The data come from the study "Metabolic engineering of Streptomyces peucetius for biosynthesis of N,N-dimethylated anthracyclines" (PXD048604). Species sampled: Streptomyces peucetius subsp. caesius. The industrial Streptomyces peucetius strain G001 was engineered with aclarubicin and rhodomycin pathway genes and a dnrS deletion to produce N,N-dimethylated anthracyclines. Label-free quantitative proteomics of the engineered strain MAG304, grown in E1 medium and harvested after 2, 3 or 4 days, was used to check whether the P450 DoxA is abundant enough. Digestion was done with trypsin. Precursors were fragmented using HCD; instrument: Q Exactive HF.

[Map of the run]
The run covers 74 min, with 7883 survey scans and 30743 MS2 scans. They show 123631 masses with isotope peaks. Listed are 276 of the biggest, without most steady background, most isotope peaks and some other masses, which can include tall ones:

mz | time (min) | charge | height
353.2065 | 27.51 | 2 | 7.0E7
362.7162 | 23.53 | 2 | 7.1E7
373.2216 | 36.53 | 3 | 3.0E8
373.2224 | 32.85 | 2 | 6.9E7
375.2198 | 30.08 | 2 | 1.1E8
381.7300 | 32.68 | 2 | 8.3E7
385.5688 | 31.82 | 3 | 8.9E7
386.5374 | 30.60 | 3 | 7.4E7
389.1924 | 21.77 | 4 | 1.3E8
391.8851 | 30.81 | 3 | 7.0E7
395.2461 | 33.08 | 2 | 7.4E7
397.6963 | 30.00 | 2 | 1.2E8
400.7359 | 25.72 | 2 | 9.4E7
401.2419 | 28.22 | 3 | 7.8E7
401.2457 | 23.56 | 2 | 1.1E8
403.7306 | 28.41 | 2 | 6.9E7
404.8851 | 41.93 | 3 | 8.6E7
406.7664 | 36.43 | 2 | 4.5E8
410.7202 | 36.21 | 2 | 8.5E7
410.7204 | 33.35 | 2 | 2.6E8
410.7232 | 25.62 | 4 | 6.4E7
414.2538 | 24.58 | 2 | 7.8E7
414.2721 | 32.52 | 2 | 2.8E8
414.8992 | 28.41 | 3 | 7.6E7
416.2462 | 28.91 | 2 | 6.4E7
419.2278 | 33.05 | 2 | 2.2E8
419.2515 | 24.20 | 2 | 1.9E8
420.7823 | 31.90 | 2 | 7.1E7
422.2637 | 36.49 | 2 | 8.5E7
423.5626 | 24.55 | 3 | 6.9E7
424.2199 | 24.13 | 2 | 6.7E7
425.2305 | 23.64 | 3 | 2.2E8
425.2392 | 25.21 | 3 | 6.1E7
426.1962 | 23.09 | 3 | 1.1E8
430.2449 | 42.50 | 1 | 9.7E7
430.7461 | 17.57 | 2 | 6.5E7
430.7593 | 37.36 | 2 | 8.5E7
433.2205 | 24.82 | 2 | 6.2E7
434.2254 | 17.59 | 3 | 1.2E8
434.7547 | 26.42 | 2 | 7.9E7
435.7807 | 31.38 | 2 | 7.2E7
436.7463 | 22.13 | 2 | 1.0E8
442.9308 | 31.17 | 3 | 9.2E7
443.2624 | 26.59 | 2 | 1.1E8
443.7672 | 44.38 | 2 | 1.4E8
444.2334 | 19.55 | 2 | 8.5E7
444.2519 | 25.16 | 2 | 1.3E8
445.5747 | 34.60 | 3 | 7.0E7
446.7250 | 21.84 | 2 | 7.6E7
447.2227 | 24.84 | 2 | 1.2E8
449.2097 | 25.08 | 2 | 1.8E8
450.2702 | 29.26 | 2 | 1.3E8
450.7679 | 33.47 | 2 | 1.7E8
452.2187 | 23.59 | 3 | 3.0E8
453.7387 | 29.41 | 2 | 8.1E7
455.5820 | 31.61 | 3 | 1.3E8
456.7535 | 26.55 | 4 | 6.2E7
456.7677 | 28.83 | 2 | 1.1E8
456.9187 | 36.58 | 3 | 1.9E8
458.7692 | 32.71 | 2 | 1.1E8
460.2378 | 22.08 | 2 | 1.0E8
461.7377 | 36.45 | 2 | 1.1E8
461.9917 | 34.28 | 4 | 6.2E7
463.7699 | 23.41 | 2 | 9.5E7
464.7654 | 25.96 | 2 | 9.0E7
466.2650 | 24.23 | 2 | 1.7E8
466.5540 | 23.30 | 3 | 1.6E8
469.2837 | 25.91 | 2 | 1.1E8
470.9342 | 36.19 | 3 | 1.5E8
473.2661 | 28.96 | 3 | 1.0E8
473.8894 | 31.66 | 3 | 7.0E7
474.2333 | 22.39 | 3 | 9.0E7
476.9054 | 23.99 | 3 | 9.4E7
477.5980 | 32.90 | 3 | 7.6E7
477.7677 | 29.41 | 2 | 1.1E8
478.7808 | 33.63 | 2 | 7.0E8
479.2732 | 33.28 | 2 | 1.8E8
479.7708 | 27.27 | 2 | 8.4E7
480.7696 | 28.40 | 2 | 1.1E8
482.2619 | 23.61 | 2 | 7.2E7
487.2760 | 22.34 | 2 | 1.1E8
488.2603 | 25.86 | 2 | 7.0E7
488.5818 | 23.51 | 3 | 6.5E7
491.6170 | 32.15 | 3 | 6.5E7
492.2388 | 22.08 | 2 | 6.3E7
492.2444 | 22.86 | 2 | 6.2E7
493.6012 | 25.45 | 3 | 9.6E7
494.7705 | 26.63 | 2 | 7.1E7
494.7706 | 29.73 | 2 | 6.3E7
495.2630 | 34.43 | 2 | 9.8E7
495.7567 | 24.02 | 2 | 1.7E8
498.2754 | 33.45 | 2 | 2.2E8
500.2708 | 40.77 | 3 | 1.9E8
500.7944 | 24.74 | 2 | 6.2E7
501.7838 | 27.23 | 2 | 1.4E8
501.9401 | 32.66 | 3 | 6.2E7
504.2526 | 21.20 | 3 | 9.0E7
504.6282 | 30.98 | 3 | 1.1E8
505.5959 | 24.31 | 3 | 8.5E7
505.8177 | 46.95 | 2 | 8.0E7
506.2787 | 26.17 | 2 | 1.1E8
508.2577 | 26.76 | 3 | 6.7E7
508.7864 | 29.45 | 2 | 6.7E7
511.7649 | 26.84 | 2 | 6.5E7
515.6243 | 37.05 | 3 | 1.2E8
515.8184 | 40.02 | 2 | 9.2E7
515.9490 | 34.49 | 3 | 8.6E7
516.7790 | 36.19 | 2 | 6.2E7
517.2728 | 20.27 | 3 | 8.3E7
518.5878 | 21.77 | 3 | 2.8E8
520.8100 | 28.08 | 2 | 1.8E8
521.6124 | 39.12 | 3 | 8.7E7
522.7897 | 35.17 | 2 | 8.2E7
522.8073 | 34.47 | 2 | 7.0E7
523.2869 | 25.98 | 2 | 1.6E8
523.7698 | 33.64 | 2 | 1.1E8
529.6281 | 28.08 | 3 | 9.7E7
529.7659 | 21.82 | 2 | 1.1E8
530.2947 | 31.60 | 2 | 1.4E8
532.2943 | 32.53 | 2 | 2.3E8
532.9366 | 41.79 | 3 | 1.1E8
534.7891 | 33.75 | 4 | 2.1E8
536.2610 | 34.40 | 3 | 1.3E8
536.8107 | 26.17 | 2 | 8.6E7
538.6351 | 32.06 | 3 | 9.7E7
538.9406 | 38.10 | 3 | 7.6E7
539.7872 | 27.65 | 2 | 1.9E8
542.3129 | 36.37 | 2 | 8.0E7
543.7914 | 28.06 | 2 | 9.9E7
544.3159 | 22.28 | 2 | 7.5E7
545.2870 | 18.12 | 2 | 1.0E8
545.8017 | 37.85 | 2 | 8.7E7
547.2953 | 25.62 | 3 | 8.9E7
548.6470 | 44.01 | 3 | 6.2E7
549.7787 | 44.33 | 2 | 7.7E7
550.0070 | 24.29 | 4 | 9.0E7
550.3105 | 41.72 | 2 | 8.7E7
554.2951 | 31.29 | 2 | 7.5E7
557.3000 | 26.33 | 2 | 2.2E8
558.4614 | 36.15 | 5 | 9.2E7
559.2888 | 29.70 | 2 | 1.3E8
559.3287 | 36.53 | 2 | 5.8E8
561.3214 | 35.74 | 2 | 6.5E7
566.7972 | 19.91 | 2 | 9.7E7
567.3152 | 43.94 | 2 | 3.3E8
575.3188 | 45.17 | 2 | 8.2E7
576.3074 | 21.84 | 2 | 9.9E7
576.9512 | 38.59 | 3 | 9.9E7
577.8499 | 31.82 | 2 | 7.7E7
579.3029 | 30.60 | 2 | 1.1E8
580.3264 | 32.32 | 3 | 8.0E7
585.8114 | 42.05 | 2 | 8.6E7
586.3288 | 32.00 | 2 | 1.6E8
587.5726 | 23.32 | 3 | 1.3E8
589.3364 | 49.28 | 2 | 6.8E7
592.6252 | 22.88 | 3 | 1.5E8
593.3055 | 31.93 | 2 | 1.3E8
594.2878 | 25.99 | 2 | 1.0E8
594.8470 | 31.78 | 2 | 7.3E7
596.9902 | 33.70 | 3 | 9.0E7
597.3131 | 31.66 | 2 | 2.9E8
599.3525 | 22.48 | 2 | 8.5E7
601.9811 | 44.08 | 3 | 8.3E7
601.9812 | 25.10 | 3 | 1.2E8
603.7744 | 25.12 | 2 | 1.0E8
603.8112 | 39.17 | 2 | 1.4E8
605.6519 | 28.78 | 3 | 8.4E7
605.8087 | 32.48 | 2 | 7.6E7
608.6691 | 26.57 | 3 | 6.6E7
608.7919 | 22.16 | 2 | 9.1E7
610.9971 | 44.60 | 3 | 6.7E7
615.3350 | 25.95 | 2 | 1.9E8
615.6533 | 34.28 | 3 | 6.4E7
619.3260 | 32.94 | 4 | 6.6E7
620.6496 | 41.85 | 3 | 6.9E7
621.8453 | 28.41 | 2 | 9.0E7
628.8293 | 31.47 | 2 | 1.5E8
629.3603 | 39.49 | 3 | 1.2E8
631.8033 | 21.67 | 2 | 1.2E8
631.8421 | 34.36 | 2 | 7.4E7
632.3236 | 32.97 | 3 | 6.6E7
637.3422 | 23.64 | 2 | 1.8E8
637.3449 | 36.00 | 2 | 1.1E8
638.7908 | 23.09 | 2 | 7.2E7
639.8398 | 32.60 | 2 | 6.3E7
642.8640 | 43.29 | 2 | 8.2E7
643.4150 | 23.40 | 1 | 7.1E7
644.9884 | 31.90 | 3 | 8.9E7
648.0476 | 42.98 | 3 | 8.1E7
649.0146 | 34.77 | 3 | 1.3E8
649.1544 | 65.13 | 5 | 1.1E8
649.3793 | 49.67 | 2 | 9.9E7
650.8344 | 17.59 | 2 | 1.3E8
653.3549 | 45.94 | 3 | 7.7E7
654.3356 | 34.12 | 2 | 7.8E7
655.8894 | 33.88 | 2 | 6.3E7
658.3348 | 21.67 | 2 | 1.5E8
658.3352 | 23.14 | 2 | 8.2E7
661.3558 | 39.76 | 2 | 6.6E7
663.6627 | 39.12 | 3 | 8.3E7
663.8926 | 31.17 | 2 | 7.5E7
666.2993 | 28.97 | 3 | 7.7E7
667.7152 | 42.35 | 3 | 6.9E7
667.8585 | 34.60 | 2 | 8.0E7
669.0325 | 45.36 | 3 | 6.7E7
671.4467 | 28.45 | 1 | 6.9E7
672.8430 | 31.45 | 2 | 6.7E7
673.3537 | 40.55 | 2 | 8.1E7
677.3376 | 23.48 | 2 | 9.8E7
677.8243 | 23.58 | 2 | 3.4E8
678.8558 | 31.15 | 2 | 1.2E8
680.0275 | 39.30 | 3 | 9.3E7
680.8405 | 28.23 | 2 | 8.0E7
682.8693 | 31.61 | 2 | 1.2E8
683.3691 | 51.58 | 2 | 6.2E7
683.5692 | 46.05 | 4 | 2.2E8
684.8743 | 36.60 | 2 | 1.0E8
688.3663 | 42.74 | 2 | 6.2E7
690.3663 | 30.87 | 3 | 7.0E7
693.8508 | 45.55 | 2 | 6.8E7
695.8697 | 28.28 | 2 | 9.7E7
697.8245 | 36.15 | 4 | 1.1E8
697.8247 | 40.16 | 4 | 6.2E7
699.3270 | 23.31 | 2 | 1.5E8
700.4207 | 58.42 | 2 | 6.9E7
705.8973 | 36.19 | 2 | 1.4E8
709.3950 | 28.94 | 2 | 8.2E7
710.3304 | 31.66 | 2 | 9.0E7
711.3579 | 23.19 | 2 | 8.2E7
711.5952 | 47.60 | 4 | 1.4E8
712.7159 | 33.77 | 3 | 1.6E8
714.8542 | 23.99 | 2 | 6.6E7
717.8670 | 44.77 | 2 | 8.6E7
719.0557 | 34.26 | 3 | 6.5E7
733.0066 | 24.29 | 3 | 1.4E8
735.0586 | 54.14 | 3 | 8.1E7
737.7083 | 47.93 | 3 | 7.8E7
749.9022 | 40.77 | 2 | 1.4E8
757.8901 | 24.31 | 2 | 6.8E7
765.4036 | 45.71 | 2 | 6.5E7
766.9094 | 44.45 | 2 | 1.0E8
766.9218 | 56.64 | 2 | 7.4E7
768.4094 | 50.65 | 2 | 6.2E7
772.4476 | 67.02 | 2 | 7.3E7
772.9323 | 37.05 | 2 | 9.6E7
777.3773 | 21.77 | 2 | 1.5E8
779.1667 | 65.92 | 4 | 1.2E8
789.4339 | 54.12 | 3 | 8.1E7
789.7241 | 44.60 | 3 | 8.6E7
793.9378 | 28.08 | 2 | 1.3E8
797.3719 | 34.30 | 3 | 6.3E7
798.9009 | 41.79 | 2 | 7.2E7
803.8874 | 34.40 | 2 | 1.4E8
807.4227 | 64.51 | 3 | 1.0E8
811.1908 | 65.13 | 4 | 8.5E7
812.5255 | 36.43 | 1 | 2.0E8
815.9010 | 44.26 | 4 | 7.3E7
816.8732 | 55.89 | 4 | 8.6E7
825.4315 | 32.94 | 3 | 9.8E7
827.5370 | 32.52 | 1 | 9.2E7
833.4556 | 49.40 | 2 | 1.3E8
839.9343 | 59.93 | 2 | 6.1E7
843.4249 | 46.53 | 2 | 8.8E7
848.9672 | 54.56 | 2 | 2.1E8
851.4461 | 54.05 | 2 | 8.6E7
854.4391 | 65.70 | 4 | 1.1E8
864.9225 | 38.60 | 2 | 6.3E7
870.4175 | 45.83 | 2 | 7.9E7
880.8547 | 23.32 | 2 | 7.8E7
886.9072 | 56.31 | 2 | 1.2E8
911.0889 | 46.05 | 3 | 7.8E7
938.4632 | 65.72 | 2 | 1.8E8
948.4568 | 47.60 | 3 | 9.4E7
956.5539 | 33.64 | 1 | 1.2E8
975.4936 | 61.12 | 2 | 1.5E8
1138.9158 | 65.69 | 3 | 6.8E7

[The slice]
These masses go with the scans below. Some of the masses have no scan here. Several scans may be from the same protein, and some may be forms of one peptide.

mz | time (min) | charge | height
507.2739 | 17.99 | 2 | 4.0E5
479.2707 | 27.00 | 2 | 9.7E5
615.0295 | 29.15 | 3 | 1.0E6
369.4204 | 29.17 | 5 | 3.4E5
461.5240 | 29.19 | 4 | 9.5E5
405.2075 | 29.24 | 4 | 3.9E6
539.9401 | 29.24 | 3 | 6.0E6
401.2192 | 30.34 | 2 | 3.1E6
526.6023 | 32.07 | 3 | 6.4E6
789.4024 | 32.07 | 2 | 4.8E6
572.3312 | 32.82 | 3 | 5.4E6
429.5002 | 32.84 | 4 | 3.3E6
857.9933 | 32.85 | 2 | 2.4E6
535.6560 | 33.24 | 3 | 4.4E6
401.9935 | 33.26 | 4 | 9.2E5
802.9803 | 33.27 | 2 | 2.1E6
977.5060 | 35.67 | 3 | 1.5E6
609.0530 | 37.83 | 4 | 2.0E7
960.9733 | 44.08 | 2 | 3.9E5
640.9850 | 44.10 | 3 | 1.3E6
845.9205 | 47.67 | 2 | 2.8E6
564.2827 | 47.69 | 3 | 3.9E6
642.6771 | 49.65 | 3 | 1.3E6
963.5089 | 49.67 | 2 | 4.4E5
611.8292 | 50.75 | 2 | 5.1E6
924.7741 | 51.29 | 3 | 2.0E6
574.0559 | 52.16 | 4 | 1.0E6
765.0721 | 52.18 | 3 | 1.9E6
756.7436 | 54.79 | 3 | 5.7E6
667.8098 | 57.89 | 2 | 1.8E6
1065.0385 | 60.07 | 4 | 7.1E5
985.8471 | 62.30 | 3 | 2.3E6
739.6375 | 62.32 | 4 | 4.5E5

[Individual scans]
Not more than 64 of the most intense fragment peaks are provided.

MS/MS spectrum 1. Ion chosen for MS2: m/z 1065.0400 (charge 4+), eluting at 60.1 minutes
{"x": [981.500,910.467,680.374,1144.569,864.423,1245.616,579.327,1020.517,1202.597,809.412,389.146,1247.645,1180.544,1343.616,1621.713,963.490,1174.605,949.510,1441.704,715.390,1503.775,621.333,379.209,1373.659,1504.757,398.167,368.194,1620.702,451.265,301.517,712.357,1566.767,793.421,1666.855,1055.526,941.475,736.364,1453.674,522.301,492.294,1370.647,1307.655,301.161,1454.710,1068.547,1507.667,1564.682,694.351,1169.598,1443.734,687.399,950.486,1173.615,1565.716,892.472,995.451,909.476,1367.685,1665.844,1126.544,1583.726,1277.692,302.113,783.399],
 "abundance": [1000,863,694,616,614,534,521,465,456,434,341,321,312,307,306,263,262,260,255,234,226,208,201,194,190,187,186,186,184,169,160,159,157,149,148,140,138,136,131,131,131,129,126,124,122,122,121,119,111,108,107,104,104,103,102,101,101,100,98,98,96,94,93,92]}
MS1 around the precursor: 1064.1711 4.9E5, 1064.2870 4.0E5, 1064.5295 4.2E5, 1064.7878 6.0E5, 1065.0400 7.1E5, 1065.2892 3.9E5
Peaks accounted for: 451.265 is y3 +YIR, 522.301 is y4 +A, 579.327 is y5 +G, 680.374 is y6 +T, 809.412 is y7 +E, 910.467 is y8 +T, 981.500 is y9 +A, 1144.569 is y10 +Y, 1245.616 is y11 +T, 1373.659 is y12 +Q, 389.146 is b3 +SWD, 712.357 is b6 +PLL, 783.399 is b7 +A, 1566.767 is b14, 1665.844 is b15 +V, 1367.685 is b25++, 963.490 is y9-H2O, 1126.544 is y10-H2O, 694.351 is b6-H2O, 302.113 is internal WD, 398.167 is internal PDGQ, 1666.855 is b15 13C
Best match: SWDPLLAQDRDGVLVNKLNTTPDGQFQTYATETGAYIR isolated at M+3
Conf.: 45%
Other contenders: SWDPLLAQDRDGVLVNKLN(deam)TTPDGQFQTYATETGAYIR isolated at M+2 - 25%; SWDPLLAQDRDGVLVN(deam)KLNTTPDGQFQTYATETGAYIR isolated at M+2 - 20%; something else - 10%

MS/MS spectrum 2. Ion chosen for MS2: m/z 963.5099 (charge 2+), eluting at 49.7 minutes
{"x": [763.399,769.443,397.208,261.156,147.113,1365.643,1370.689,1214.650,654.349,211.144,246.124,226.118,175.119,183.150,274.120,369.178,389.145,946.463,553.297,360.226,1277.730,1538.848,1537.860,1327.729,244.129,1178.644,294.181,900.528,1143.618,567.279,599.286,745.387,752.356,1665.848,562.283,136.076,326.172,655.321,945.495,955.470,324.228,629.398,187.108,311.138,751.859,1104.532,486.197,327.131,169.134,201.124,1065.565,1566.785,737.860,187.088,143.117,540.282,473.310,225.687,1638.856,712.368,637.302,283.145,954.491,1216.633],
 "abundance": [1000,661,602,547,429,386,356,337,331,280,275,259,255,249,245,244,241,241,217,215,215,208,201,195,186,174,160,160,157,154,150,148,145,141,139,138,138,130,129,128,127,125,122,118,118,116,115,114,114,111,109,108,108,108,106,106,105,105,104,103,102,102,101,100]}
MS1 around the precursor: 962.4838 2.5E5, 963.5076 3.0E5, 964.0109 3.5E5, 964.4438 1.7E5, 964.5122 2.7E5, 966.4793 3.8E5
Peaks accounted for: 147.113 is y1 +K, 261.156 is y2 +N, 360.226 is y3 +V, 473.310 is y4 +L, 629.398 is y6 +GV, 900.528 is y8 +RD, 1143.618 is y10 +QD, 1214.650 is y11 +A, 1327.729 is y12 +L, 1537.860 is y14 +PL, 769.443 is y14++, 274.120 is b2 +SW, 389.145 is b3 +D, 486.197 is b4 +P, 599.286 is b5 +L, 712.368 is b6 +L, 1566.785 is b14, 1665.848 is b15 +V, 244.129 is y2-NH3, 246.124 is a2, 954.491 is p-H2O++, 324.228 is internal PLL, 326.172 is internal DPL
Best match: SWDPLLAQDRDGVLVNK
Conf.: 99%

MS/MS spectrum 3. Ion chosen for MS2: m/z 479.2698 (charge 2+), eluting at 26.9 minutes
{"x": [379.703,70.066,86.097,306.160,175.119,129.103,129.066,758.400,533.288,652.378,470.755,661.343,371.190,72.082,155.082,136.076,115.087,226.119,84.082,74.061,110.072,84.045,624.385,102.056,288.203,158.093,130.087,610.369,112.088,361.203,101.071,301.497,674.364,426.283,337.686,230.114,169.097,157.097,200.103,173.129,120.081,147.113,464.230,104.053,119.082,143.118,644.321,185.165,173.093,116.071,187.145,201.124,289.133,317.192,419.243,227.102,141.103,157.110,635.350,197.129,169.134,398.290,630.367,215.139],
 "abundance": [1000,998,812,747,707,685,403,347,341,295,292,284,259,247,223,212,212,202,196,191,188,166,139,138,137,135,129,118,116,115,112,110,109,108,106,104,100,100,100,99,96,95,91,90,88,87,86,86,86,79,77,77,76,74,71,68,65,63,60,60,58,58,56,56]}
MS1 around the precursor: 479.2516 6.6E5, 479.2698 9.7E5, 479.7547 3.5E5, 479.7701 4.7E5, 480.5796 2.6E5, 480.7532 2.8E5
Peaks accounted for: 175.119 is y1 +R, 306.160 is y2 +M, 426.283 is b4, 652.378 is b6 +PE, 157.110 is y1-H2O, 158.093 is y1-NH3, 289.133 is y2-NH3, 635.350 is b6-NH3, 398.290 is a4, 624.385 is a6, 470.755 is p-NH3++, 70.066 is imm(P), 72.082 is imm(V), 84.045 is imm(E-H2O), 102.056 is imm(E), 104.053 is imm(M), 112.088 is imm(R-NH3)
Best match: RVAVPEMR
Conf.: 45%
Other contenders: something else - 55%

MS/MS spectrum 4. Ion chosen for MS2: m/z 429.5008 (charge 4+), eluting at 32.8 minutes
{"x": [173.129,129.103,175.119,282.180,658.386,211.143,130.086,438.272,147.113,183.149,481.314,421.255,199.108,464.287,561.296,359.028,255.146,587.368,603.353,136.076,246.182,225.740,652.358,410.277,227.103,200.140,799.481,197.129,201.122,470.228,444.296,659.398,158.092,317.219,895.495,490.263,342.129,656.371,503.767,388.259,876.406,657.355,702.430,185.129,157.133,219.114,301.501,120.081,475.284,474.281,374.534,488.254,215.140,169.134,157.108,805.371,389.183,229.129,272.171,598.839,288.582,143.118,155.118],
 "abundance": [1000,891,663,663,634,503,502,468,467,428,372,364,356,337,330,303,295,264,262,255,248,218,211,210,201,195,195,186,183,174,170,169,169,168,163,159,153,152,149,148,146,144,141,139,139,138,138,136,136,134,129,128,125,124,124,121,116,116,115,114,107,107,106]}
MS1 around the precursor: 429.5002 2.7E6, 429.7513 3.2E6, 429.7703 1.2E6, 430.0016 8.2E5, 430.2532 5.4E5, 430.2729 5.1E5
Peaks accounted for: 147.113 is y1 +K, 246.182 is y2 +V, 317.219 is y3 +A, 388.259 is y4 +A, 895.495 is y8, 561.296 is y10++ +PE, 374.534 is y10+++, 200.140 is b2 +AK, 410.277 is b4 +PL, 481.314 is b5 +A, 129.103 is y1-H2O, 130.086 is y1-NH3, 503.767 is y9-H2O++, 197.129 is b4-NH3++, 464.287 is b5-NH3, 282.180 is internal PLA, 342.129 is internal PED, 470.228 is internal PEDK, 136.076 is imm(Y)
Best match: AKPLALPEDKTYAAVK
Conf.: 99%

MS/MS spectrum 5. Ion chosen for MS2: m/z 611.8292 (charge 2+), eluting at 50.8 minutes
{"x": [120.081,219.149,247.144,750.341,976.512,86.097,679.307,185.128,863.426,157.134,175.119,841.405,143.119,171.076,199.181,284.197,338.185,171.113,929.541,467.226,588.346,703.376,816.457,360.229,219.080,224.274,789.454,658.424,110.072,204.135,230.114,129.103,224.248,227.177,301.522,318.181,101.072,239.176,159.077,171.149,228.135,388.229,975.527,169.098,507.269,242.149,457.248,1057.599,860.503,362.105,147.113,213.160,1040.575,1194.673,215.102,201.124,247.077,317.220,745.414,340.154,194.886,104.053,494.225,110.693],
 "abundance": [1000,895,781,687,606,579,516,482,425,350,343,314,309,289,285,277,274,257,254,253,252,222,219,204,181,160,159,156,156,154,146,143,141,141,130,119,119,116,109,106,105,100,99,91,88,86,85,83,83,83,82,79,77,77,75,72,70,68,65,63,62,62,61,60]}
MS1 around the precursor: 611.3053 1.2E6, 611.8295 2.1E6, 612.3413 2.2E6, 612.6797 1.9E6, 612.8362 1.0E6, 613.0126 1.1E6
Peaks accounted for: 175.119 is y1 +R, 338.185 is y2 +Y, 467.226 is y3 +E, 679.307 is y5 +PD, 340.154 is y5++, 750.341 is y6 +A, 863.426 is y7 +I, 976.512 is y8 +L, 247.144 is b2 +FV, 360.229 is b3 +L, 219.149 is a2, 157.134 is internal IA-CO, 169.098 is internal AP, 185.128 is internal IA, 199.181 is internal LI-CO, 213.160 is internal VL, 227.177 is internal LI, 86.097 is imm(L/I), 120.081 is imm(F)
Best match: FVLIAPDEYR
Conf.: 99%

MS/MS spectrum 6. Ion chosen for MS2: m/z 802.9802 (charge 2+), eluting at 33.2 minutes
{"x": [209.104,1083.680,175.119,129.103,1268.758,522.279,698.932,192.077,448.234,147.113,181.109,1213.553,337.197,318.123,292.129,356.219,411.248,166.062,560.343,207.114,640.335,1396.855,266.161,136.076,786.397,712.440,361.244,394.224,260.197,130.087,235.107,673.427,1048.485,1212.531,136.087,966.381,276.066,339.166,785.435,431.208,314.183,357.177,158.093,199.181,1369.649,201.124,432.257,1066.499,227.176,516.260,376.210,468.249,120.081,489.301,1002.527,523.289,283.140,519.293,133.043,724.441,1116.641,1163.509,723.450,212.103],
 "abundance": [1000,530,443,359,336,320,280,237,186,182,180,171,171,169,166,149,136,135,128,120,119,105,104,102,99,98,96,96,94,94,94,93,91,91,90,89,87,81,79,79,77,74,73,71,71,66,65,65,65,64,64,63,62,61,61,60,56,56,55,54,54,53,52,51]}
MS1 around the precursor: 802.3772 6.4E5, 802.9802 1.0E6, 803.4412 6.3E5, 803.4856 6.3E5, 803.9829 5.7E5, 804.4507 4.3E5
Peaks accounted for: 147.113 is y1 +K, 260.197 is y2 +I, 361.244 is y3 +T, 489.301 is y4 +Q, 560.343 is y5 +A, 673.427 is y6 +L, 1083.680 is y10, 1268.758 is y12 +GQ, 1396.855 is y13 +K, 698.932 is y13++, 209.104 is b2 +AH, 337.197 is b3 +K, 394.224 is b4 +G, 522.279 is b5 +Q, 1116.641 is b11, 129.103 is y1-H2O, 130.087 is y1-NH3, 376.210 is b4-H2O, 181.109 is a2, 199.181 is internal IL-CO, 201.124 is internal TV, 227.176 is internal IL, 266.161 is internal HK, 283.140 is internal GQP, 314.183 is internal KGQ
Best match: AHKGQPTVILAQTIK
Conf.: 99%

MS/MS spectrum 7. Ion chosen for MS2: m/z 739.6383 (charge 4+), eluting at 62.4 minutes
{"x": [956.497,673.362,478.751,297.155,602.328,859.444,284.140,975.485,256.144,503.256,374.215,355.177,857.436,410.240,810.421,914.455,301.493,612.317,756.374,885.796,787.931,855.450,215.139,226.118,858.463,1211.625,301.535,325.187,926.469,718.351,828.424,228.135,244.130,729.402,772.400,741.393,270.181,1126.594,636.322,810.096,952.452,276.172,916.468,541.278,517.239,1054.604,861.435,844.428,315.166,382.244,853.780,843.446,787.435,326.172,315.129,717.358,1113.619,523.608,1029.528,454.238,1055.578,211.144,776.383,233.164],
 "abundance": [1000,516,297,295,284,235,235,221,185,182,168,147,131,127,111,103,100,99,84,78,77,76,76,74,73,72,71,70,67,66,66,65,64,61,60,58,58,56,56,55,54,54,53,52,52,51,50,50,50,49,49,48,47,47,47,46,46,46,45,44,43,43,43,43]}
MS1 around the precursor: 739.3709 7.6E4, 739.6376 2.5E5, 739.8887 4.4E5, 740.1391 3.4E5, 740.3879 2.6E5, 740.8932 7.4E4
Peaks accounted for: 374.215 is y3 +AQR, 503.256 is y4 +E, 602.328 is y5 +V, 673.362 is y6 +A, 859.444 is y7 +W, 956.497 is y8 +P, 478.751 is y8++, 1055.578 is y9 +V, 1126.594 is y10 +A, 276.172 is b2 +FK, 718.351 is b6, 975.485 is b9 +GSI, 636.322 is b12++ +PAQ, 828.424 is b16-H2O++, 211.144 is internal IP, 226.118 is internal SGV-H2O, 228.135 is internal GVA, 244.130 is internal SGV, 256.144 is internal PW-CO, 270.181 is internal VAV, 284.140 is internal PW, 297.155 is internal PAQ, 315.129 is internal QGE, 315.166 is internal ASGV, 355.177 is internal PWA, 410.240 is internal IPAQ, 541.278 is internal PAQIM, 612.317 is internal PAQIMA
Best match: FKQGEQGSIPAQIMASGVAVPWAVEAQR
Conf.: 90%

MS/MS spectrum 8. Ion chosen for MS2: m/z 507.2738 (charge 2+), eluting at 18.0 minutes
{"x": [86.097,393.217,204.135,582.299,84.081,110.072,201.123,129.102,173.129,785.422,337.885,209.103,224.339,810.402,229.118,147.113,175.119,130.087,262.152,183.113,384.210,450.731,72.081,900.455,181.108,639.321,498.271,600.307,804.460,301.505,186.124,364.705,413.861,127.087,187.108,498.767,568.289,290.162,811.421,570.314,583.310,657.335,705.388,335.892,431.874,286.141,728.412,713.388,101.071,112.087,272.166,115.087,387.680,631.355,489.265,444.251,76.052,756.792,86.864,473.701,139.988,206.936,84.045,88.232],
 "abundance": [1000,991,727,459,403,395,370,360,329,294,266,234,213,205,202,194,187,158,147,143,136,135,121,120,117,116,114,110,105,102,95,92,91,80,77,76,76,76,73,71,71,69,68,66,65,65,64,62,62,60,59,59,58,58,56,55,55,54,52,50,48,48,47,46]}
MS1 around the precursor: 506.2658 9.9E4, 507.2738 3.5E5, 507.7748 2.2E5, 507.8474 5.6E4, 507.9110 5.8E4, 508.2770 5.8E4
Peaks accounted for: 147.113 is y1 +K, 204.135 is y2 +G, 631.355 is y6, 728.412 is y7 +P, 364.705 is y7++, 785.422 is y8 +G, 393.217 is y8++, 900.455 is y9 +D, 450.731 is y9++, 229.118 is b2 +LD, 286.141 is b3 +G, 810.402 is b8, 129.102 is y1-H2O, 130.087 is y1-NH3, 186.124 is y2-H2O, 187.108 is y2-NH3, 201.123 is a2, 498.271 is p-H2O++, 498.767 is p-NH3++, 582.299 is internal PVRGN(deam)G, 72.081 is imm(V), 84.081 is imm(K-NH3), 86.097 is imm(L/I), 112.087 is imm(R-NH3)
Best match: LDGPVRGN(deam)GK
Conf.: 98%

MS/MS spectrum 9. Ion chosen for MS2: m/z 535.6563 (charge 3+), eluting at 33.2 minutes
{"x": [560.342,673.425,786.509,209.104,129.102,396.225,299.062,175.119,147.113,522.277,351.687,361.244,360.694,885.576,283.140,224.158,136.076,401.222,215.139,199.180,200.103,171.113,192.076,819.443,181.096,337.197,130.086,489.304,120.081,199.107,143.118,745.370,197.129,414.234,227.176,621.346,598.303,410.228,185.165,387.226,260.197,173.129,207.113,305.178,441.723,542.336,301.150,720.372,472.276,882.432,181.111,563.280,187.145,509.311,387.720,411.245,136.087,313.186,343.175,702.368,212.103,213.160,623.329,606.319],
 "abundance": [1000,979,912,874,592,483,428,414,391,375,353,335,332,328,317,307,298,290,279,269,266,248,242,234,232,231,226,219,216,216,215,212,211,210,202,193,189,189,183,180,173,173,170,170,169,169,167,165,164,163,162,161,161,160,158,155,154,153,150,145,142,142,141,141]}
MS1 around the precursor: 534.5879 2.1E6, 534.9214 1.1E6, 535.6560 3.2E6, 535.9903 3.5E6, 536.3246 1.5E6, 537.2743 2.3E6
The same neutral mass as scan 6, in a different charge state and at about the same time. Shared peaks include scan 6's b3, b5, y1, y2, y3, y4, y5 and y6.
Peaks accounted for: 147.113 is y1 +K, 260.197 is y2 +I, 361.244 is y3 +T, 489.304 is y4 +Q, 560.342 is y5 +A, 673.425 is y6 +L, 786.509 is y7 +I, 885.576 is y8 +V, 542.336 is y10++ +PT, 209.104 is b2 +AH, 337.197 is b3 +K, 522.277 is b5 +GQ, 720.372 is b7 +PT, 360.694 is b7++, 819.443 is b8 +V, 410.228 is b8++, 129.102 is y1-H2O, 130.086 is y1-NH3, 472.276 is y4-NH3, 702.368 is b7-H2O, 351.687 is b7-H2O++, 401.222 is b8-H2O++, 181.111 is a2, 171.113 is internal PT-CO, 181.096 is internal PT-H2O, 185.165 is internal VI-CO, 187.145 is internal TI-CO, 197.129 is internal TI-H2O, 199.107 is internal PT, 199.180 is internal IL-CO, 200.103 is internal AQ, 213.160 is internal VI, 215.139 is internal TI, 227.176 is internal IL, 283.140 is internal GQP, 301.150 is internal AQT, 313.186 is internal LAQ, 414.234 is internal LAQT
Best match: AHKGQPTVILAQTIK
Conf.: 99%

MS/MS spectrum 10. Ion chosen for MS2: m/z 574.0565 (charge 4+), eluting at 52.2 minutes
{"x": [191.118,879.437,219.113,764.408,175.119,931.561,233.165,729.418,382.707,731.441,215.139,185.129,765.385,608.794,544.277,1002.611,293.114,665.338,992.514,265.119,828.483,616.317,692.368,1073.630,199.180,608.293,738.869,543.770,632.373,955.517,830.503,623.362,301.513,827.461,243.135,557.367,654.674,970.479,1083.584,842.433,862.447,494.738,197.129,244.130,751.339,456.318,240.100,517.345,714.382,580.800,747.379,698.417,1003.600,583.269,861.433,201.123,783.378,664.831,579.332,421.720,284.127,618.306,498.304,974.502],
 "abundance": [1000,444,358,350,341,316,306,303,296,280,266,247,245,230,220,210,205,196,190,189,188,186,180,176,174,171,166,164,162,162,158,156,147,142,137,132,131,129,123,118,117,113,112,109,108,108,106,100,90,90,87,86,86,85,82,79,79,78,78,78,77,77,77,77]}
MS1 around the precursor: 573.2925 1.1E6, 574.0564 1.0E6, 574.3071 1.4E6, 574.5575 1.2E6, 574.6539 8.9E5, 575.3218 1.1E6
Peaks accounted for: 764.408 is y6, 382.707 is y6++, 879.437 is y7 +D, 992.514 is y8 +L, 654.674 is y16+++, 692.368 is y17+++ +L, 219.113 is b2 +AF, 747.379 is y6-NH3, 974.502 is y8-H2O, 191.118 is a2, 498.304 is internal LLDR
Best match: AFLLDRLSEQQLDGFRQEK
Conf.: 90%

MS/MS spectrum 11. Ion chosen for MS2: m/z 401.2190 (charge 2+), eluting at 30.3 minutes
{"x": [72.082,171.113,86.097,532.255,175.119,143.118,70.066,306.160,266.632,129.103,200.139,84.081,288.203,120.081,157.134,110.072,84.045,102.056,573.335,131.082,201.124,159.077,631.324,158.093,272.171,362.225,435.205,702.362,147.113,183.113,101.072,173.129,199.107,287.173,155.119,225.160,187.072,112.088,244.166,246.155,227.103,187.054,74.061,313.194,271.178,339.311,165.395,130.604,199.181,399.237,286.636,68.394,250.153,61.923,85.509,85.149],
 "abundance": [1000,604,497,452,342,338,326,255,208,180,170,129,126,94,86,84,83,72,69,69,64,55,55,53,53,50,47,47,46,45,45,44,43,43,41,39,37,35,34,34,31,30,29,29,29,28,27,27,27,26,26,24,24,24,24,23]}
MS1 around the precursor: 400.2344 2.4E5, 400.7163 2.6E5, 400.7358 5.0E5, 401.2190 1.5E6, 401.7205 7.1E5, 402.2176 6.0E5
Peaks accounted for: 175.119 is y1 +R, 306.160 is y2 +M, 435.205 is y3 +E, 532.255 is y4 +P, 266.632 is y4++, 631.324 is y5 +V, 702.362 is y6 +A, 171.113 is b2 +VA, 158.093 is y1-NH3, 143.118 is a2, 199.107 is internal PE-CO, 227.103 is internal PE, 70.066 is imm(P), 72.082 is imm(V), 84.045 is imm(E-H2O), 102.056 is imm(E), 112.088 is imm(R-NH3)
Best match: VAVPEMR
Conf.: 99%

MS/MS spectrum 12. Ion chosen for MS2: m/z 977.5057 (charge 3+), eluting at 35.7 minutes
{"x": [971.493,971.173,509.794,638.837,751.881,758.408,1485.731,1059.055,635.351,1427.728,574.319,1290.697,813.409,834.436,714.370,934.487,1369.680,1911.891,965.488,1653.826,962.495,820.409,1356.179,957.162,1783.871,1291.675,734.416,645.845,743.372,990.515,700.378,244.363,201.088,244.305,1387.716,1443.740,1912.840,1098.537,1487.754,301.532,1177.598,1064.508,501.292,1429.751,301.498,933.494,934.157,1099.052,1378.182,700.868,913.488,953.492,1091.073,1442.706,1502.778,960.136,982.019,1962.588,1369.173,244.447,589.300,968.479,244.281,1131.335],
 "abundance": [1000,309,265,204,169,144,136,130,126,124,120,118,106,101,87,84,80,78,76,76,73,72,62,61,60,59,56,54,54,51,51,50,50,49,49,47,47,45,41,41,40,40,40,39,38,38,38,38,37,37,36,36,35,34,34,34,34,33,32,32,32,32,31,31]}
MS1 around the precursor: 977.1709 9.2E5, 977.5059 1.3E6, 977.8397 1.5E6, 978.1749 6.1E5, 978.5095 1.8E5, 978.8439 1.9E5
Peaks accounted for: 635.351 is y5, 734.416 is y6 +V, 509.794 is y8++ +QR, 574.319 is y9++ +E, 638.837 is y10++ +E, 1502.778 is y12 +PE, 751.881 is y12++, 820.409 is y13++ +H, 933.494 is y15++ +LL, 990.515 is y16++ +N, 1059.055 is y17++ +H, 934.157 is y23+++, 201.088 is b2 +EA, 813.409 is b7, 1064.508 is b9 +HN, 1177.598 is b10 +L, 589.300 is b10++, 1290.697 is b11 +L, 645.845 is b11++, 1427.728 is b12 +H, 714.370 is b12++, 1653.826 is b14 +PE, 1911.891 is b16 +EE, 1098.537 is b18++ +QR, 1378.182 is b23++, 1387.716 is y11-H2O, 1485.731 is y12-NH3, 743.372 is y12-NH3++, 982.019 is y16-NH3++, 1356.179 is y22-H2O++, 1369.173 is b23-H2O++, 1369.680 is b23-NH3++, 971.173 is p-H2O+++, 971.493 is p-NH3+++, 934.487 is y23+++ 13C
Best match: EAVEVERHNLLHPEEEQRVPYVTR isolated at M+1
Conf.: 99%

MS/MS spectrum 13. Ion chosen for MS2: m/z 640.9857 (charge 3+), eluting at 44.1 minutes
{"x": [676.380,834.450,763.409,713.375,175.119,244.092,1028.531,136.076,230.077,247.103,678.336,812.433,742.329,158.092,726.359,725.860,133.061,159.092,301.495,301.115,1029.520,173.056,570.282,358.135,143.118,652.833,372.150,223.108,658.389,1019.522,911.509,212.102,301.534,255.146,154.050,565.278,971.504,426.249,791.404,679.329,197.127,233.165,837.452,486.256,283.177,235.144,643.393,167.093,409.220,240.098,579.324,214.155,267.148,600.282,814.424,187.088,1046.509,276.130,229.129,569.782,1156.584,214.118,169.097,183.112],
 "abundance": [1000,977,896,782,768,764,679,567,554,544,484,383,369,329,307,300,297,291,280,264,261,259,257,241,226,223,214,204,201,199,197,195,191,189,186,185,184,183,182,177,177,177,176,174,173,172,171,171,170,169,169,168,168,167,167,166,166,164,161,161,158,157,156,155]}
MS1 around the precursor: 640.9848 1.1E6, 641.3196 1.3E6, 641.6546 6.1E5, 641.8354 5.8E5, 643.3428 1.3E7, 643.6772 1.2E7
Peaks accounted for: 175.119 is y1 +R, 409.220 is y3 +YA, 579.324 is y5 +GI, 676.380 is y6 +P, 763.409 is y7 +S, 834.450 is y8 +A, 971.504 is y9 +H, 486.256 is y9++, 1028.531 is y10 +G, 1156.584 is y11 +Q, 725.860 is y13++ +FF, 230.077 is b3 +GGD, 358.135 is b4 +Q, 158.092 is y1-NH3, 229.129 is y2-NH3, 570.282 is y11-NH3++, 600.282 is b6-H2O, 173.056 is internal GD, 244.092 is internal DQ, 301.115 is internal GDQ, 136.076 is imm(Y), 726.359 is y13++ 13C
Best match: GGDQIFFQGHASPGIYAR
Conf.: 99%

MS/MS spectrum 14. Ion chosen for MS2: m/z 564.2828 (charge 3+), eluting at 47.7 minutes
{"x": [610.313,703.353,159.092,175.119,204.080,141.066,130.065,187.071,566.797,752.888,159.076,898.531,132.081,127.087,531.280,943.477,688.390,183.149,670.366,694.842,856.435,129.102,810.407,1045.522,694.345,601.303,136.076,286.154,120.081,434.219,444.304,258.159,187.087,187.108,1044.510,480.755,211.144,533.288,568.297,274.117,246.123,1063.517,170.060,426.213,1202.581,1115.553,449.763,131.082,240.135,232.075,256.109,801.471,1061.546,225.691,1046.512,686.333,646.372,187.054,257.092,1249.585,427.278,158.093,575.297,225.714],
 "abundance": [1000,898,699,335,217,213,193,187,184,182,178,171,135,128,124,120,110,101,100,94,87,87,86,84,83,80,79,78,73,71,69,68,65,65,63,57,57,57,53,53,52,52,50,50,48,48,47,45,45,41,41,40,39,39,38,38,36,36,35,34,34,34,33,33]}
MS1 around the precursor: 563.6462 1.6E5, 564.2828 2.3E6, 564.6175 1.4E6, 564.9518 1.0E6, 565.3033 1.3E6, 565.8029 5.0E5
Peaks accounted for: 175.119 is y1 +R, 444.304 is y3 +LR, 480.755 is y7++, 1061.546 is y8 +T, 531.280 is y8++, 566.797 is y9++ +A, 610.313 is y10++ +S, 703.353 is y11++ +W, 752.888 is y12++ +V, 810.407 is y13++ +D, 187.071 is b2 +AD, 158.093 is y1-NH3, 427.278 is y3-NH3, 670.366 is y5-NH3, 856.435 is y6-NH3, 943.477 is y7-NH3, 1115.553 is y9-NH3, 1202.581 is y10-NH3, 601.303 is y10-H2O++, 694.345 is y11-H2O++, 694.842 is y11-NH3++, 159.076 is a2, 246.123 is internal WS-CO, 256.109 is internal WS-H2O, 258.159 is internal VW-CO, 274.117 is internal WS, 286.154 is internal VW, 159.092 is imm(W)
Best match: ADVWSATSWNELRR
Conf.: 99%

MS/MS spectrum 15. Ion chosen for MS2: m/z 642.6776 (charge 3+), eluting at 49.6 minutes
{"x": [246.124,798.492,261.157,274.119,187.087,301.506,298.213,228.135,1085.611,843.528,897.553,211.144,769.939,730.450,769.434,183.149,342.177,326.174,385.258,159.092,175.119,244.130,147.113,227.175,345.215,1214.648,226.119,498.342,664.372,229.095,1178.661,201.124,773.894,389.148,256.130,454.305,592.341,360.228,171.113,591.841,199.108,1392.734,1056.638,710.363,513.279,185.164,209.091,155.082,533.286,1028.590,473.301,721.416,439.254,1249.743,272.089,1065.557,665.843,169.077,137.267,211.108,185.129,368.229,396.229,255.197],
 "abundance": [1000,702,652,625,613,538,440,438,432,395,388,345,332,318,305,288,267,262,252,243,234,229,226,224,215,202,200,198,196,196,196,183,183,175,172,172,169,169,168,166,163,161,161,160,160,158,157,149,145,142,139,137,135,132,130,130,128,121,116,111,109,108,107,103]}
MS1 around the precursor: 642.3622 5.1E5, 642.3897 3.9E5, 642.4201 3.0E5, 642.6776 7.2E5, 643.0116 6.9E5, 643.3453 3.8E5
The same neutral mass as scan 2, at another charge and at about the same time. Recurring here: that scan's b2, b3, y1, y2, y3, y4, y11 and y14++.
Peaks accounted for: 147.113 is y1 +K, 261.157 is y2 +N, 360.228 is y3 +V, 473.301 is y4 +L, 1214.648 is y11, 664.372 is y12++ +L, 769.434 is y14++ +PL, 274.119 is b2 +SW, 389.148 is b3 +D, 244.130 is y2-NH3, 246.124 is a2, 298.213 is internal LLA, 326.174 is internal DPL, 439.254 is internal DPLL, 159.092 is imm(W), 769.939 is y14++ 13C
Best match: SWDPLLAQDRDGVLVNK
Conf.: 99%
Apparently also in the isolation window: TPGMVSNVLPLR/2 at m/z 642.36, with 175.119 is y1, 199.108 is b2, 256.130 is b3, 385.258 is y3, 498.342 is y4, 897.553 is y8, 1028.590 is y9, 1085.611 is y10

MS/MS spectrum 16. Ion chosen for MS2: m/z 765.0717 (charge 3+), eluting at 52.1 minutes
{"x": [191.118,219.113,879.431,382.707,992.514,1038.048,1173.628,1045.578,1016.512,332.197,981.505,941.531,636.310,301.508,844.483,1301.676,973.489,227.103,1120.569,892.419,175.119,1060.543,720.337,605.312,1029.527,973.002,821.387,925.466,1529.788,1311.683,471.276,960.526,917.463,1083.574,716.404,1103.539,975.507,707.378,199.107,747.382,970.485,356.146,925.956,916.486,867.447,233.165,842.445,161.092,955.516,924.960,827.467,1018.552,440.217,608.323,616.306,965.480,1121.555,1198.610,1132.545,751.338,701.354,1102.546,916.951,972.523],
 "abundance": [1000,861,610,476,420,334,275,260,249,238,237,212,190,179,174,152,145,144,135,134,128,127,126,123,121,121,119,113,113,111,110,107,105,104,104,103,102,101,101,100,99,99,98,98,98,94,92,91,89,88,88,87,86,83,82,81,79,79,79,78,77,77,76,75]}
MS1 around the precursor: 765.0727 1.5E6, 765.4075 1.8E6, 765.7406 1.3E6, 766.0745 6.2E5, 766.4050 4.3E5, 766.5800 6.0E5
The same neutral mass as scan 10, in a different charge state and at about the same time. The peaks in common include scan 10's b2, y6++, y7 and y8.
Peaks accounted for: 707.378 is y5, 382.707 is y6++ +G, 879.431 is y7 +D, 440.217 is y7++, 992.514 is y8 +L, 1120.569 is y9 +Q, 924.960 is y15++, 981.505 is y16++ +L, 1038.048 is y17++ +L, 219.113 is b2 +AF, 332.197 is b3 +L, 716.404 is b6 +LDR, 1045.578 is b9 +LSE, 1173.628 is b10 +Q, 1301.676 is b11 +Q, 1529.788 is b13 +LD, 867.447 is b15++ +GF, 747.382 is y6-NH3, 1102.546 is y9-H2O, 1103.539 is y9-NH3, 616.306 is y10-NH3++, 973.002 is y16-NH3++, 1029.527 is y17-NH3++, 191.118 is a2, 925.466 is y15++ 13C
Best match: AFLLDRLSEQQLDGFRQEK
Conf.: 99%

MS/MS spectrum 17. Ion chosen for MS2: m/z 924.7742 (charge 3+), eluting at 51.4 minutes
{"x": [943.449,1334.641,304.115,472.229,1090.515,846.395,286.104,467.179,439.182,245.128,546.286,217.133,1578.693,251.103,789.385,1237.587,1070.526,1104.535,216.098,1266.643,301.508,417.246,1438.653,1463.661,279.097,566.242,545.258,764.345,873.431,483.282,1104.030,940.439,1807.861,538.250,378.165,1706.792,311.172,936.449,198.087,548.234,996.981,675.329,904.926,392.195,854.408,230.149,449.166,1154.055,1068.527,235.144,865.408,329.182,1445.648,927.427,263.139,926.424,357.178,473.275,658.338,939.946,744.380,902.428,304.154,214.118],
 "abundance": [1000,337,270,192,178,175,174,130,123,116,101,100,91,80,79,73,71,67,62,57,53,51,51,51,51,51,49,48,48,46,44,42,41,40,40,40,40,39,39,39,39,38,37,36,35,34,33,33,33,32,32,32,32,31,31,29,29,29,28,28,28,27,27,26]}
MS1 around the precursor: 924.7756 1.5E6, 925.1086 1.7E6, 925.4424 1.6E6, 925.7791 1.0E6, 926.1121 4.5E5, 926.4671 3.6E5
Peaks accounted for: 417.246 is y3 +IER, 546.286 is y4 +E, 675.329 is y5 +E, 789.385 is y6 +N, 846.395 is y7 +G, 943.449 is y8 +P, 472.229 is y8++, 1090.515 is y9 +F, 1237.587 is y10 +F, 1334.641 is y11 +P, 1463.661 is y12 +E, 1578.693 is y13 +D, 1706.792 is y14 +K, 1807.861 is y15 +T, 939.946 is y16++ +A, 1104.030 is y19++ +NTI, 304.115 is b3 +STD, 467.179 is b4 +Y, 566.242 is b5 +V, 1438.653 is b13, 926.424 is y8-NH3, 1445.648 is y12-H2O, 286.104 is b3-H2O, 449.166 is b4-H2O, 548.234 is b5-H2O, 439.182 is a4, 538.250 is a5, 198.087 is internal NT-H2O, 214.118 is internal VN, 216.098 is internal NT, 217.133 is internal PF-CO, 230.149 is internal TK, 235.144 is internal YV-CO, 245.128 is internal PF, 251.103 is internal DY-CO, 263.139 is internal YV, 279.097 is internal DY, 311.172 is internal NTI-H2O, 329.182 is internal NTI, 378.165 is internal DYV, 392.195 is internal PFF, 927.427 is y8-NH3 13C, 940.439 is y16++ 13C, 1104.535 is y19++ 13C
Best match: STDYVNTIATKDEPFFPGNEEIER
Conf.: 99%

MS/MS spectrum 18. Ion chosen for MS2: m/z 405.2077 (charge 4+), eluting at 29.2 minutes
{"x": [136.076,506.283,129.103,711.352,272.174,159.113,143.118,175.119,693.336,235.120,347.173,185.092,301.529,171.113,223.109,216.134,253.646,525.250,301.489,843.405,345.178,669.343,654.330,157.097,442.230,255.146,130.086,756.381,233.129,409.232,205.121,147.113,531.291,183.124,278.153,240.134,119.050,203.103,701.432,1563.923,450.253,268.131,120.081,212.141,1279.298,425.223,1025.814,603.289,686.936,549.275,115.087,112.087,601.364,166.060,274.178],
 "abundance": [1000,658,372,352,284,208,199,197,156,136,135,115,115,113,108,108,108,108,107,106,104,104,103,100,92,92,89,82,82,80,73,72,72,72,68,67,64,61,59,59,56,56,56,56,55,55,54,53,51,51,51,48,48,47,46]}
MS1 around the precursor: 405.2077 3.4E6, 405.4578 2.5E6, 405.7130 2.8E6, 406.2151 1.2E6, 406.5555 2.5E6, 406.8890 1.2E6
Peaks accounted for: 175.119 is y1 +R, 272.174 is y2 +P, 409.232 is y3 +H, 205.121 is y3++, 506.283 is y4 +P, 253.646 is y4++, 669.343 is y5 +Y, 756.381 is y6 +S, 843.405 is y7 +S, 216.134 is b2 +SK, 345.178 is b3 +E, 442.230 is b4 +P, 255.146 is y2-NH3, 693.336 is y12-NH3++, 143.118 is internal GL-CO, 171.113 is internal GL, 235.120 is internal PH, 112.087 is imm(R-NH3), 136.076 is imm(Y)
Best match: SKEPYGLSSYPHPR
Conf.: 99%

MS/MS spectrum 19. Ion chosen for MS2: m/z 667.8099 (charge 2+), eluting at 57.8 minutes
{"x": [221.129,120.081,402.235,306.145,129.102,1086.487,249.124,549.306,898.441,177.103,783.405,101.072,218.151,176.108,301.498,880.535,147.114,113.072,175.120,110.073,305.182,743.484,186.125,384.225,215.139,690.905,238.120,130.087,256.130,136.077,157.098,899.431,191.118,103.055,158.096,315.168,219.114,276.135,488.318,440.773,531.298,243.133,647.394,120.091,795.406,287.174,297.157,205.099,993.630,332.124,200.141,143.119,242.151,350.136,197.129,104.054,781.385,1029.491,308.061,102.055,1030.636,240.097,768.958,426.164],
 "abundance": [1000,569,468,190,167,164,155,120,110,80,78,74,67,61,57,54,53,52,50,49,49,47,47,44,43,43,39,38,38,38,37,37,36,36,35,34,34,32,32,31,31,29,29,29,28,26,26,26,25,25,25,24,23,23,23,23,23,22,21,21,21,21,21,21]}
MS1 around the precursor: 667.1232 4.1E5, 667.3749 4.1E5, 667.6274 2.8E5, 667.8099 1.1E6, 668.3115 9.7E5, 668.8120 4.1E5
Peaks accounted for: 147.114 is y1 +K, 218.151 is y2 +A, 305.182 is y3 +S, 402.235 is y4 +P, 549.306 is y5 +F, 783.405 is y7 +SF, 898.441 is y8 +D, 1029.491 is y9 +M, 1086.487 is y10 +G, 249.124 is b2 +TF, 306.145 is b3 +G, 129.102 is y1-H2O, 130.087 is y1-NH3, 200.141 is y2-H2O, 287.174 is y3-H2O, 384.225 is y4-H2O, 531.298 is y5-H2O, 221.129 is a2, 177.103 is internal FG-CO, 205.099 is internal FG, 238.120 is internal PSA-H2O, 256.130 is internal PSA, 332.124 is internal DSF-H2O, 350.136 is internal DSF, 104.054 is imm(M), 120.081 is imm(F)
Best match: TFGMDSFFPSAK
Conf.: 99%

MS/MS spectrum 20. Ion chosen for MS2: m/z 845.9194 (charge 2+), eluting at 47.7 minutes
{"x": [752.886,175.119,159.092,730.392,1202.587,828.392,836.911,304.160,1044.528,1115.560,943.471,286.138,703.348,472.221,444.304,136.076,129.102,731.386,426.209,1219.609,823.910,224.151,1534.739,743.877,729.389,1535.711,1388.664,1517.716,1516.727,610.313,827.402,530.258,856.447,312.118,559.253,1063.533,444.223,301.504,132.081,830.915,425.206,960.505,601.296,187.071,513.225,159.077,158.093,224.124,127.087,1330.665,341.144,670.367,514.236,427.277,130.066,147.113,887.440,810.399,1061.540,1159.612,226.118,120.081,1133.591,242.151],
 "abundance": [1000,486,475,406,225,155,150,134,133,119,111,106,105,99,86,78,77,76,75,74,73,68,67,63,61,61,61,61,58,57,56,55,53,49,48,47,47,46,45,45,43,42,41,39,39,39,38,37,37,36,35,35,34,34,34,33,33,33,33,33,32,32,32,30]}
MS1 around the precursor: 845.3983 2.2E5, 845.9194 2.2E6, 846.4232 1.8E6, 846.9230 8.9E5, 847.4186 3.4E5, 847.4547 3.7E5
The same neutral mass as scan 14, at another charge and at about the same time. Recurring here: that scan's b2, y1, y3, y8, y10++, y11++, y12++ and y13++.
Peaks accounted for: 175.119 is y1 +R, 444.304 is y3 +LR, 960.505 is y7, 1061.540 is y8 +T, 1219.609 is y10 +SA, 610.313 is y10++, 703.348 is y11++ +W, 752.886 is y12++ +V, 810.399 is y13++ +D, 187.071 is b2 +AD, 286.138 is b3 +V, 472.221 is b4 +W, 559.253 is b5 +S, 1516.727 is b13, 158.093 is y1-NH3, 427.277 is y3-NH3, 670.367 is y5-NH3, 856.447 is y6-NH3, 943.471 is y7-NH3, 1044.528 is y8-NH3, 1115.560 is y9-NH3, 1202.587 is y10-NH3, 601.296 is y10-H2O++, 1388.664 is y11-NH3, 743.877 is y12-H2O++, 159.077 is a2, 444.223 is a4, 836.911 is p-H2O++, 159.092 is imm(W)
Best match: ADVWSATSWNELRR
Conf.: 99%

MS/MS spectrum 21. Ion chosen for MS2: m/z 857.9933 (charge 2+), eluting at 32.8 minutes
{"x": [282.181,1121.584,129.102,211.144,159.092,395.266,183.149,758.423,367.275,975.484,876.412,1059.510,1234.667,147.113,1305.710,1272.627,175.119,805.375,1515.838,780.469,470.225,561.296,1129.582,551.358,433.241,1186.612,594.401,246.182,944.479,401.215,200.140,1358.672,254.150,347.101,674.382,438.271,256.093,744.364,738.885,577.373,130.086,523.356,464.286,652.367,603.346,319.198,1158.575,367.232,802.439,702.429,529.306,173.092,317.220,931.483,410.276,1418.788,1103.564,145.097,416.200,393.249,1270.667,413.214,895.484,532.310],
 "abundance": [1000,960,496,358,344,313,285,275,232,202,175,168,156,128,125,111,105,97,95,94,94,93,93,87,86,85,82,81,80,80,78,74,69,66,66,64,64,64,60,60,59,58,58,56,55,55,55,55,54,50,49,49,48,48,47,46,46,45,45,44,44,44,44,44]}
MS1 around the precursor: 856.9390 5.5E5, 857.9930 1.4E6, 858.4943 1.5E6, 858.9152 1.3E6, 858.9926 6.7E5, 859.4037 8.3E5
Same neutral mass as scan 4, in a different charge state and at about the same time. Shared peaks include that scan's b2, b4, y1, y2, y3, y8 and y10++.
Peaks accounted for: 147.113 is y1 +K, 246.182 is y2 +V, 317.220 is y3 +A, 652.367 is y6 +TYA, 780.469 is y7 +K, 895.484 is y8 +D, 1121.584 is y10 +PE, 561.296 is y10++, 1234.667 is y11 +L, 1305.710 is y12 +A, 1418.788 is y13 +L, 1515.838 is y14 +P, 758.423 is y14++, 200.140 is b2 +AK, 410.276 is b4 +PL, 594.401 is b6 +AL, 532.310 is b10++, 129.102 is y1-H2O, 130.086 is y1-NH3, 1103.564 is y10-H2O, 393.249 is b4-NH3, 464.286 is b5-NH3, 577.373 is b6-NH3, 282.181 is internal PLA, 395.266 is internal PLAL, 470.225 is internal PEDK
Best match: AKPLALPEDKTYAAVK
Conf.: 99%

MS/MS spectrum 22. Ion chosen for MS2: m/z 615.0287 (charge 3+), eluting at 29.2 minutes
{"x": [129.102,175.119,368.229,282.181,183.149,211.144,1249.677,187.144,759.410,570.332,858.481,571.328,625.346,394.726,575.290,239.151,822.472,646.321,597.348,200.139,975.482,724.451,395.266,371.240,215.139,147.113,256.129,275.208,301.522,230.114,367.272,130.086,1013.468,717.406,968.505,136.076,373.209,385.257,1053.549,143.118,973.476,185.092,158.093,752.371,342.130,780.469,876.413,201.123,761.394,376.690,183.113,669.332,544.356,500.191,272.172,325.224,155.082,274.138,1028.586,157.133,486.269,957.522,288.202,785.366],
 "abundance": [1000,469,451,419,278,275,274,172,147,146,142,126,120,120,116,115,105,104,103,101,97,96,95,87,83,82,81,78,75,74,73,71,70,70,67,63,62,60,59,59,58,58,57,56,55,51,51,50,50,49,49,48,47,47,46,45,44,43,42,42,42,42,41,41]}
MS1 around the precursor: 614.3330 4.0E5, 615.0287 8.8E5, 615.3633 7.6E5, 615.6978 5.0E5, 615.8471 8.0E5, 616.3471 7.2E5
Compared with scan 4, the neutral mass is about 128.09 Da heavier. Shared peaks include that scan's b2 and y1. Shifted by that mass, divided by the ion's charge: scan 4's y10++ to 625.346 (y11++ here).
Peaks accounted for: 147.113 is y1 +K, 275.208 is y2 +K, 780.469 is y7, 1249.677 is y11, 625.346 is y11++, 717.406 is y13++ +AL, 822.472 is y15++ +PL, 200.139 is b2 +AK, 129.102 is y1-H2O, 130.086 is y1-NH3, 183.113 is b2-NH3, 136.076 is imm(Y)
Best match: AKPLALPEDKTYAAVKK
Conf.: 90%

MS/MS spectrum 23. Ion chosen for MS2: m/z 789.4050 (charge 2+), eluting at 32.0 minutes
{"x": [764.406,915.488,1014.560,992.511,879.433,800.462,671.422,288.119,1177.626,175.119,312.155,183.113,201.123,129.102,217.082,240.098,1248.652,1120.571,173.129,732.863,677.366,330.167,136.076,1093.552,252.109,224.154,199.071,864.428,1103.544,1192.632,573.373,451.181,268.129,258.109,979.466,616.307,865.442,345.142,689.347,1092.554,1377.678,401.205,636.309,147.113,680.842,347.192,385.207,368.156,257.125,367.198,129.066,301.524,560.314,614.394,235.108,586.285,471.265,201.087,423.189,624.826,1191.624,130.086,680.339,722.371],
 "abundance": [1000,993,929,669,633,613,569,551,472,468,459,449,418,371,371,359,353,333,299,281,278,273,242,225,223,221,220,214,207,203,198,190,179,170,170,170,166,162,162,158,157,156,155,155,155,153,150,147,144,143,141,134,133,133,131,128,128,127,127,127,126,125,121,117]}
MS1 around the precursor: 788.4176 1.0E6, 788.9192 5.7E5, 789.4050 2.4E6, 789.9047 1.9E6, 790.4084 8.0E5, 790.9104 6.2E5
Relative to scan 16, the neutral mass is about 715.40 Da lighter. Recurring here: scan 16's y7, y8 and y9. Shifted by that mass: that scan's b11 to 586.285 (b5 here).
Peaks accounted for: 147.113 is y1 +K, 560.314 is y4 +RQE, 764.406 is y6 +GF, 879.433 is y7 +D, 992.511 is y8 +L, 1120.571 is y9 +Q, 1248.652 is y10 +Q, 624.826 is y10++, 1377.678 is y11 +E, 689.347 is y11++, 732.863 is y12++ +S, 201.123 is b2 +LS, 330.167 is b3 +E, 586.285 is b5 +QQ, 129.102 is y1-H2O, 130.086 is y1-NH3, 1103.544 is y9-NH3, 616.307 is y10-NH3++, 680.339 is y11-H2O++, 680.842 is y11-NH3++, 183.113 is b2-H2O, 312.155 is b3-H2O, 173.129 is a2, 345.142 is internal SEQ
Best match: LSEQQLDGFRQEK
Conf.: 99%

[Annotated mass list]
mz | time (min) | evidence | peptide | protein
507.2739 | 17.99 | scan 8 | LDGPVRGN(deam)GK | aceE
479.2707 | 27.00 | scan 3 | RVAVPEMR (only a guess) | aceE, if the peptide is right
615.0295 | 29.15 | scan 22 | AKPLALPEDKTYAAVKK | aceE
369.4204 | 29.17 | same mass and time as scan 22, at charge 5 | AKPLALPEDKTYAAVKK | aceE
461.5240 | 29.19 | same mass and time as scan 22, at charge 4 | AKPLALPEDKTYAAVKK | aceE
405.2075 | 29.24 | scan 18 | SKEPYGLSSYPHPR | aceE
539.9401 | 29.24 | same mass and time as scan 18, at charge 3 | SKEPYGLSSYPHPR | aceE
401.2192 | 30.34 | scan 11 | VAVPEMR | aceE
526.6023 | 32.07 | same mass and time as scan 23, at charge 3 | LSEQQLDGFRQEK | aceE
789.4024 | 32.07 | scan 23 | LSEQQLDGFRQEK | aceE
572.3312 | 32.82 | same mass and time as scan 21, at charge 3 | AKPLALPEDKTYAAVK | aceE
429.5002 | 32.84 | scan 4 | AKPLALPEDKTYAAVK | aceE
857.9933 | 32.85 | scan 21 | AKPLALPEDKTYAAVK | aceE
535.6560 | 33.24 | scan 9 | AHKGQPTVILAQTIK | aceE
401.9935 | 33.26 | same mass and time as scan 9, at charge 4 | AHKGQPTVILAQTIK | aceE
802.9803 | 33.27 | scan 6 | AHKGQPTVILAQTIK | aceE
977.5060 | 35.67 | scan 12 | EAVEVERHNLLHPEEEQRVPYVTR isolated at M+1 | aceE
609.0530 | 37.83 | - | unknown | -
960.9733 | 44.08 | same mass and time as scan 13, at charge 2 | GGDQIFFQGHASPGIYAR | aceE
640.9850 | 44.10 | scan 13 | GGDQIFFQGHASPGIYAR | aceE
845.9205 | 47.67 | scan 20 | ADVWSATSWNELRR | aceE
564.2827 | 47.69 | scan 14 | ADVWSATSWNELRR | aceE
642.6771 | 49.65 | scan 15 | SWDPLLAQDRDGVLVNK | aceE
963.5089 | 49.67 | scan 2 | SWDPLLAQDRDGVLVNK | aceE
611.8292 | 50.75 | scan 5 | FVLIAPDEYR | aceE
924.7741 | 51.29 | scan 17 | STDYVNTIATKDEPFFPGNEEIER | aceE
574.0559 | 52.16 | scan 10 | AFLLDRLSEQQLDGFRQEK | aceE
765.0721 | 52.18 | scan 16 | AFLLDRLSEQQLDGFRQEK | aceE
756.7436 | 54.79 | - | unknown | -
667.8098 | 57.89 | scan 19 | TFGMDSFFPSAK | aceE
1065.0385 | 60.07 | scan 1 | SWDPLLAQDRDGVLVNKLNTTPDGQFQTYATETGAYIR isolated at M+3 (uncertain) | aceE
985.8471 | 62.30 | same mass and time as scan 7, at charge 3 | FKQGEQGSIPAQIMASGVAVPWAVEAQR | aceE
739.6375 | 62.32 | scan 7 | FKQGEQGSIPAQIMASGVAVPWAVEAQR | aceE

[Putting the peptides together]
- Scans 1, 2, 4, 5, 6, 7, 8, 9, 10, 11, 12, 13, 14, 15, 16, 17, 18, 19, 20, 21, 22 and 23: 17 peptides of Pyruvate dehydrogenase E1 component (aceE, A0ABY6I4J5). These scans cover residues 62-92, 146-196, 279-288, 312-349, 393-407, 486-502, 532-553, 734-761 and 771-808 of its 910 residues. Scan 3 may belong here too.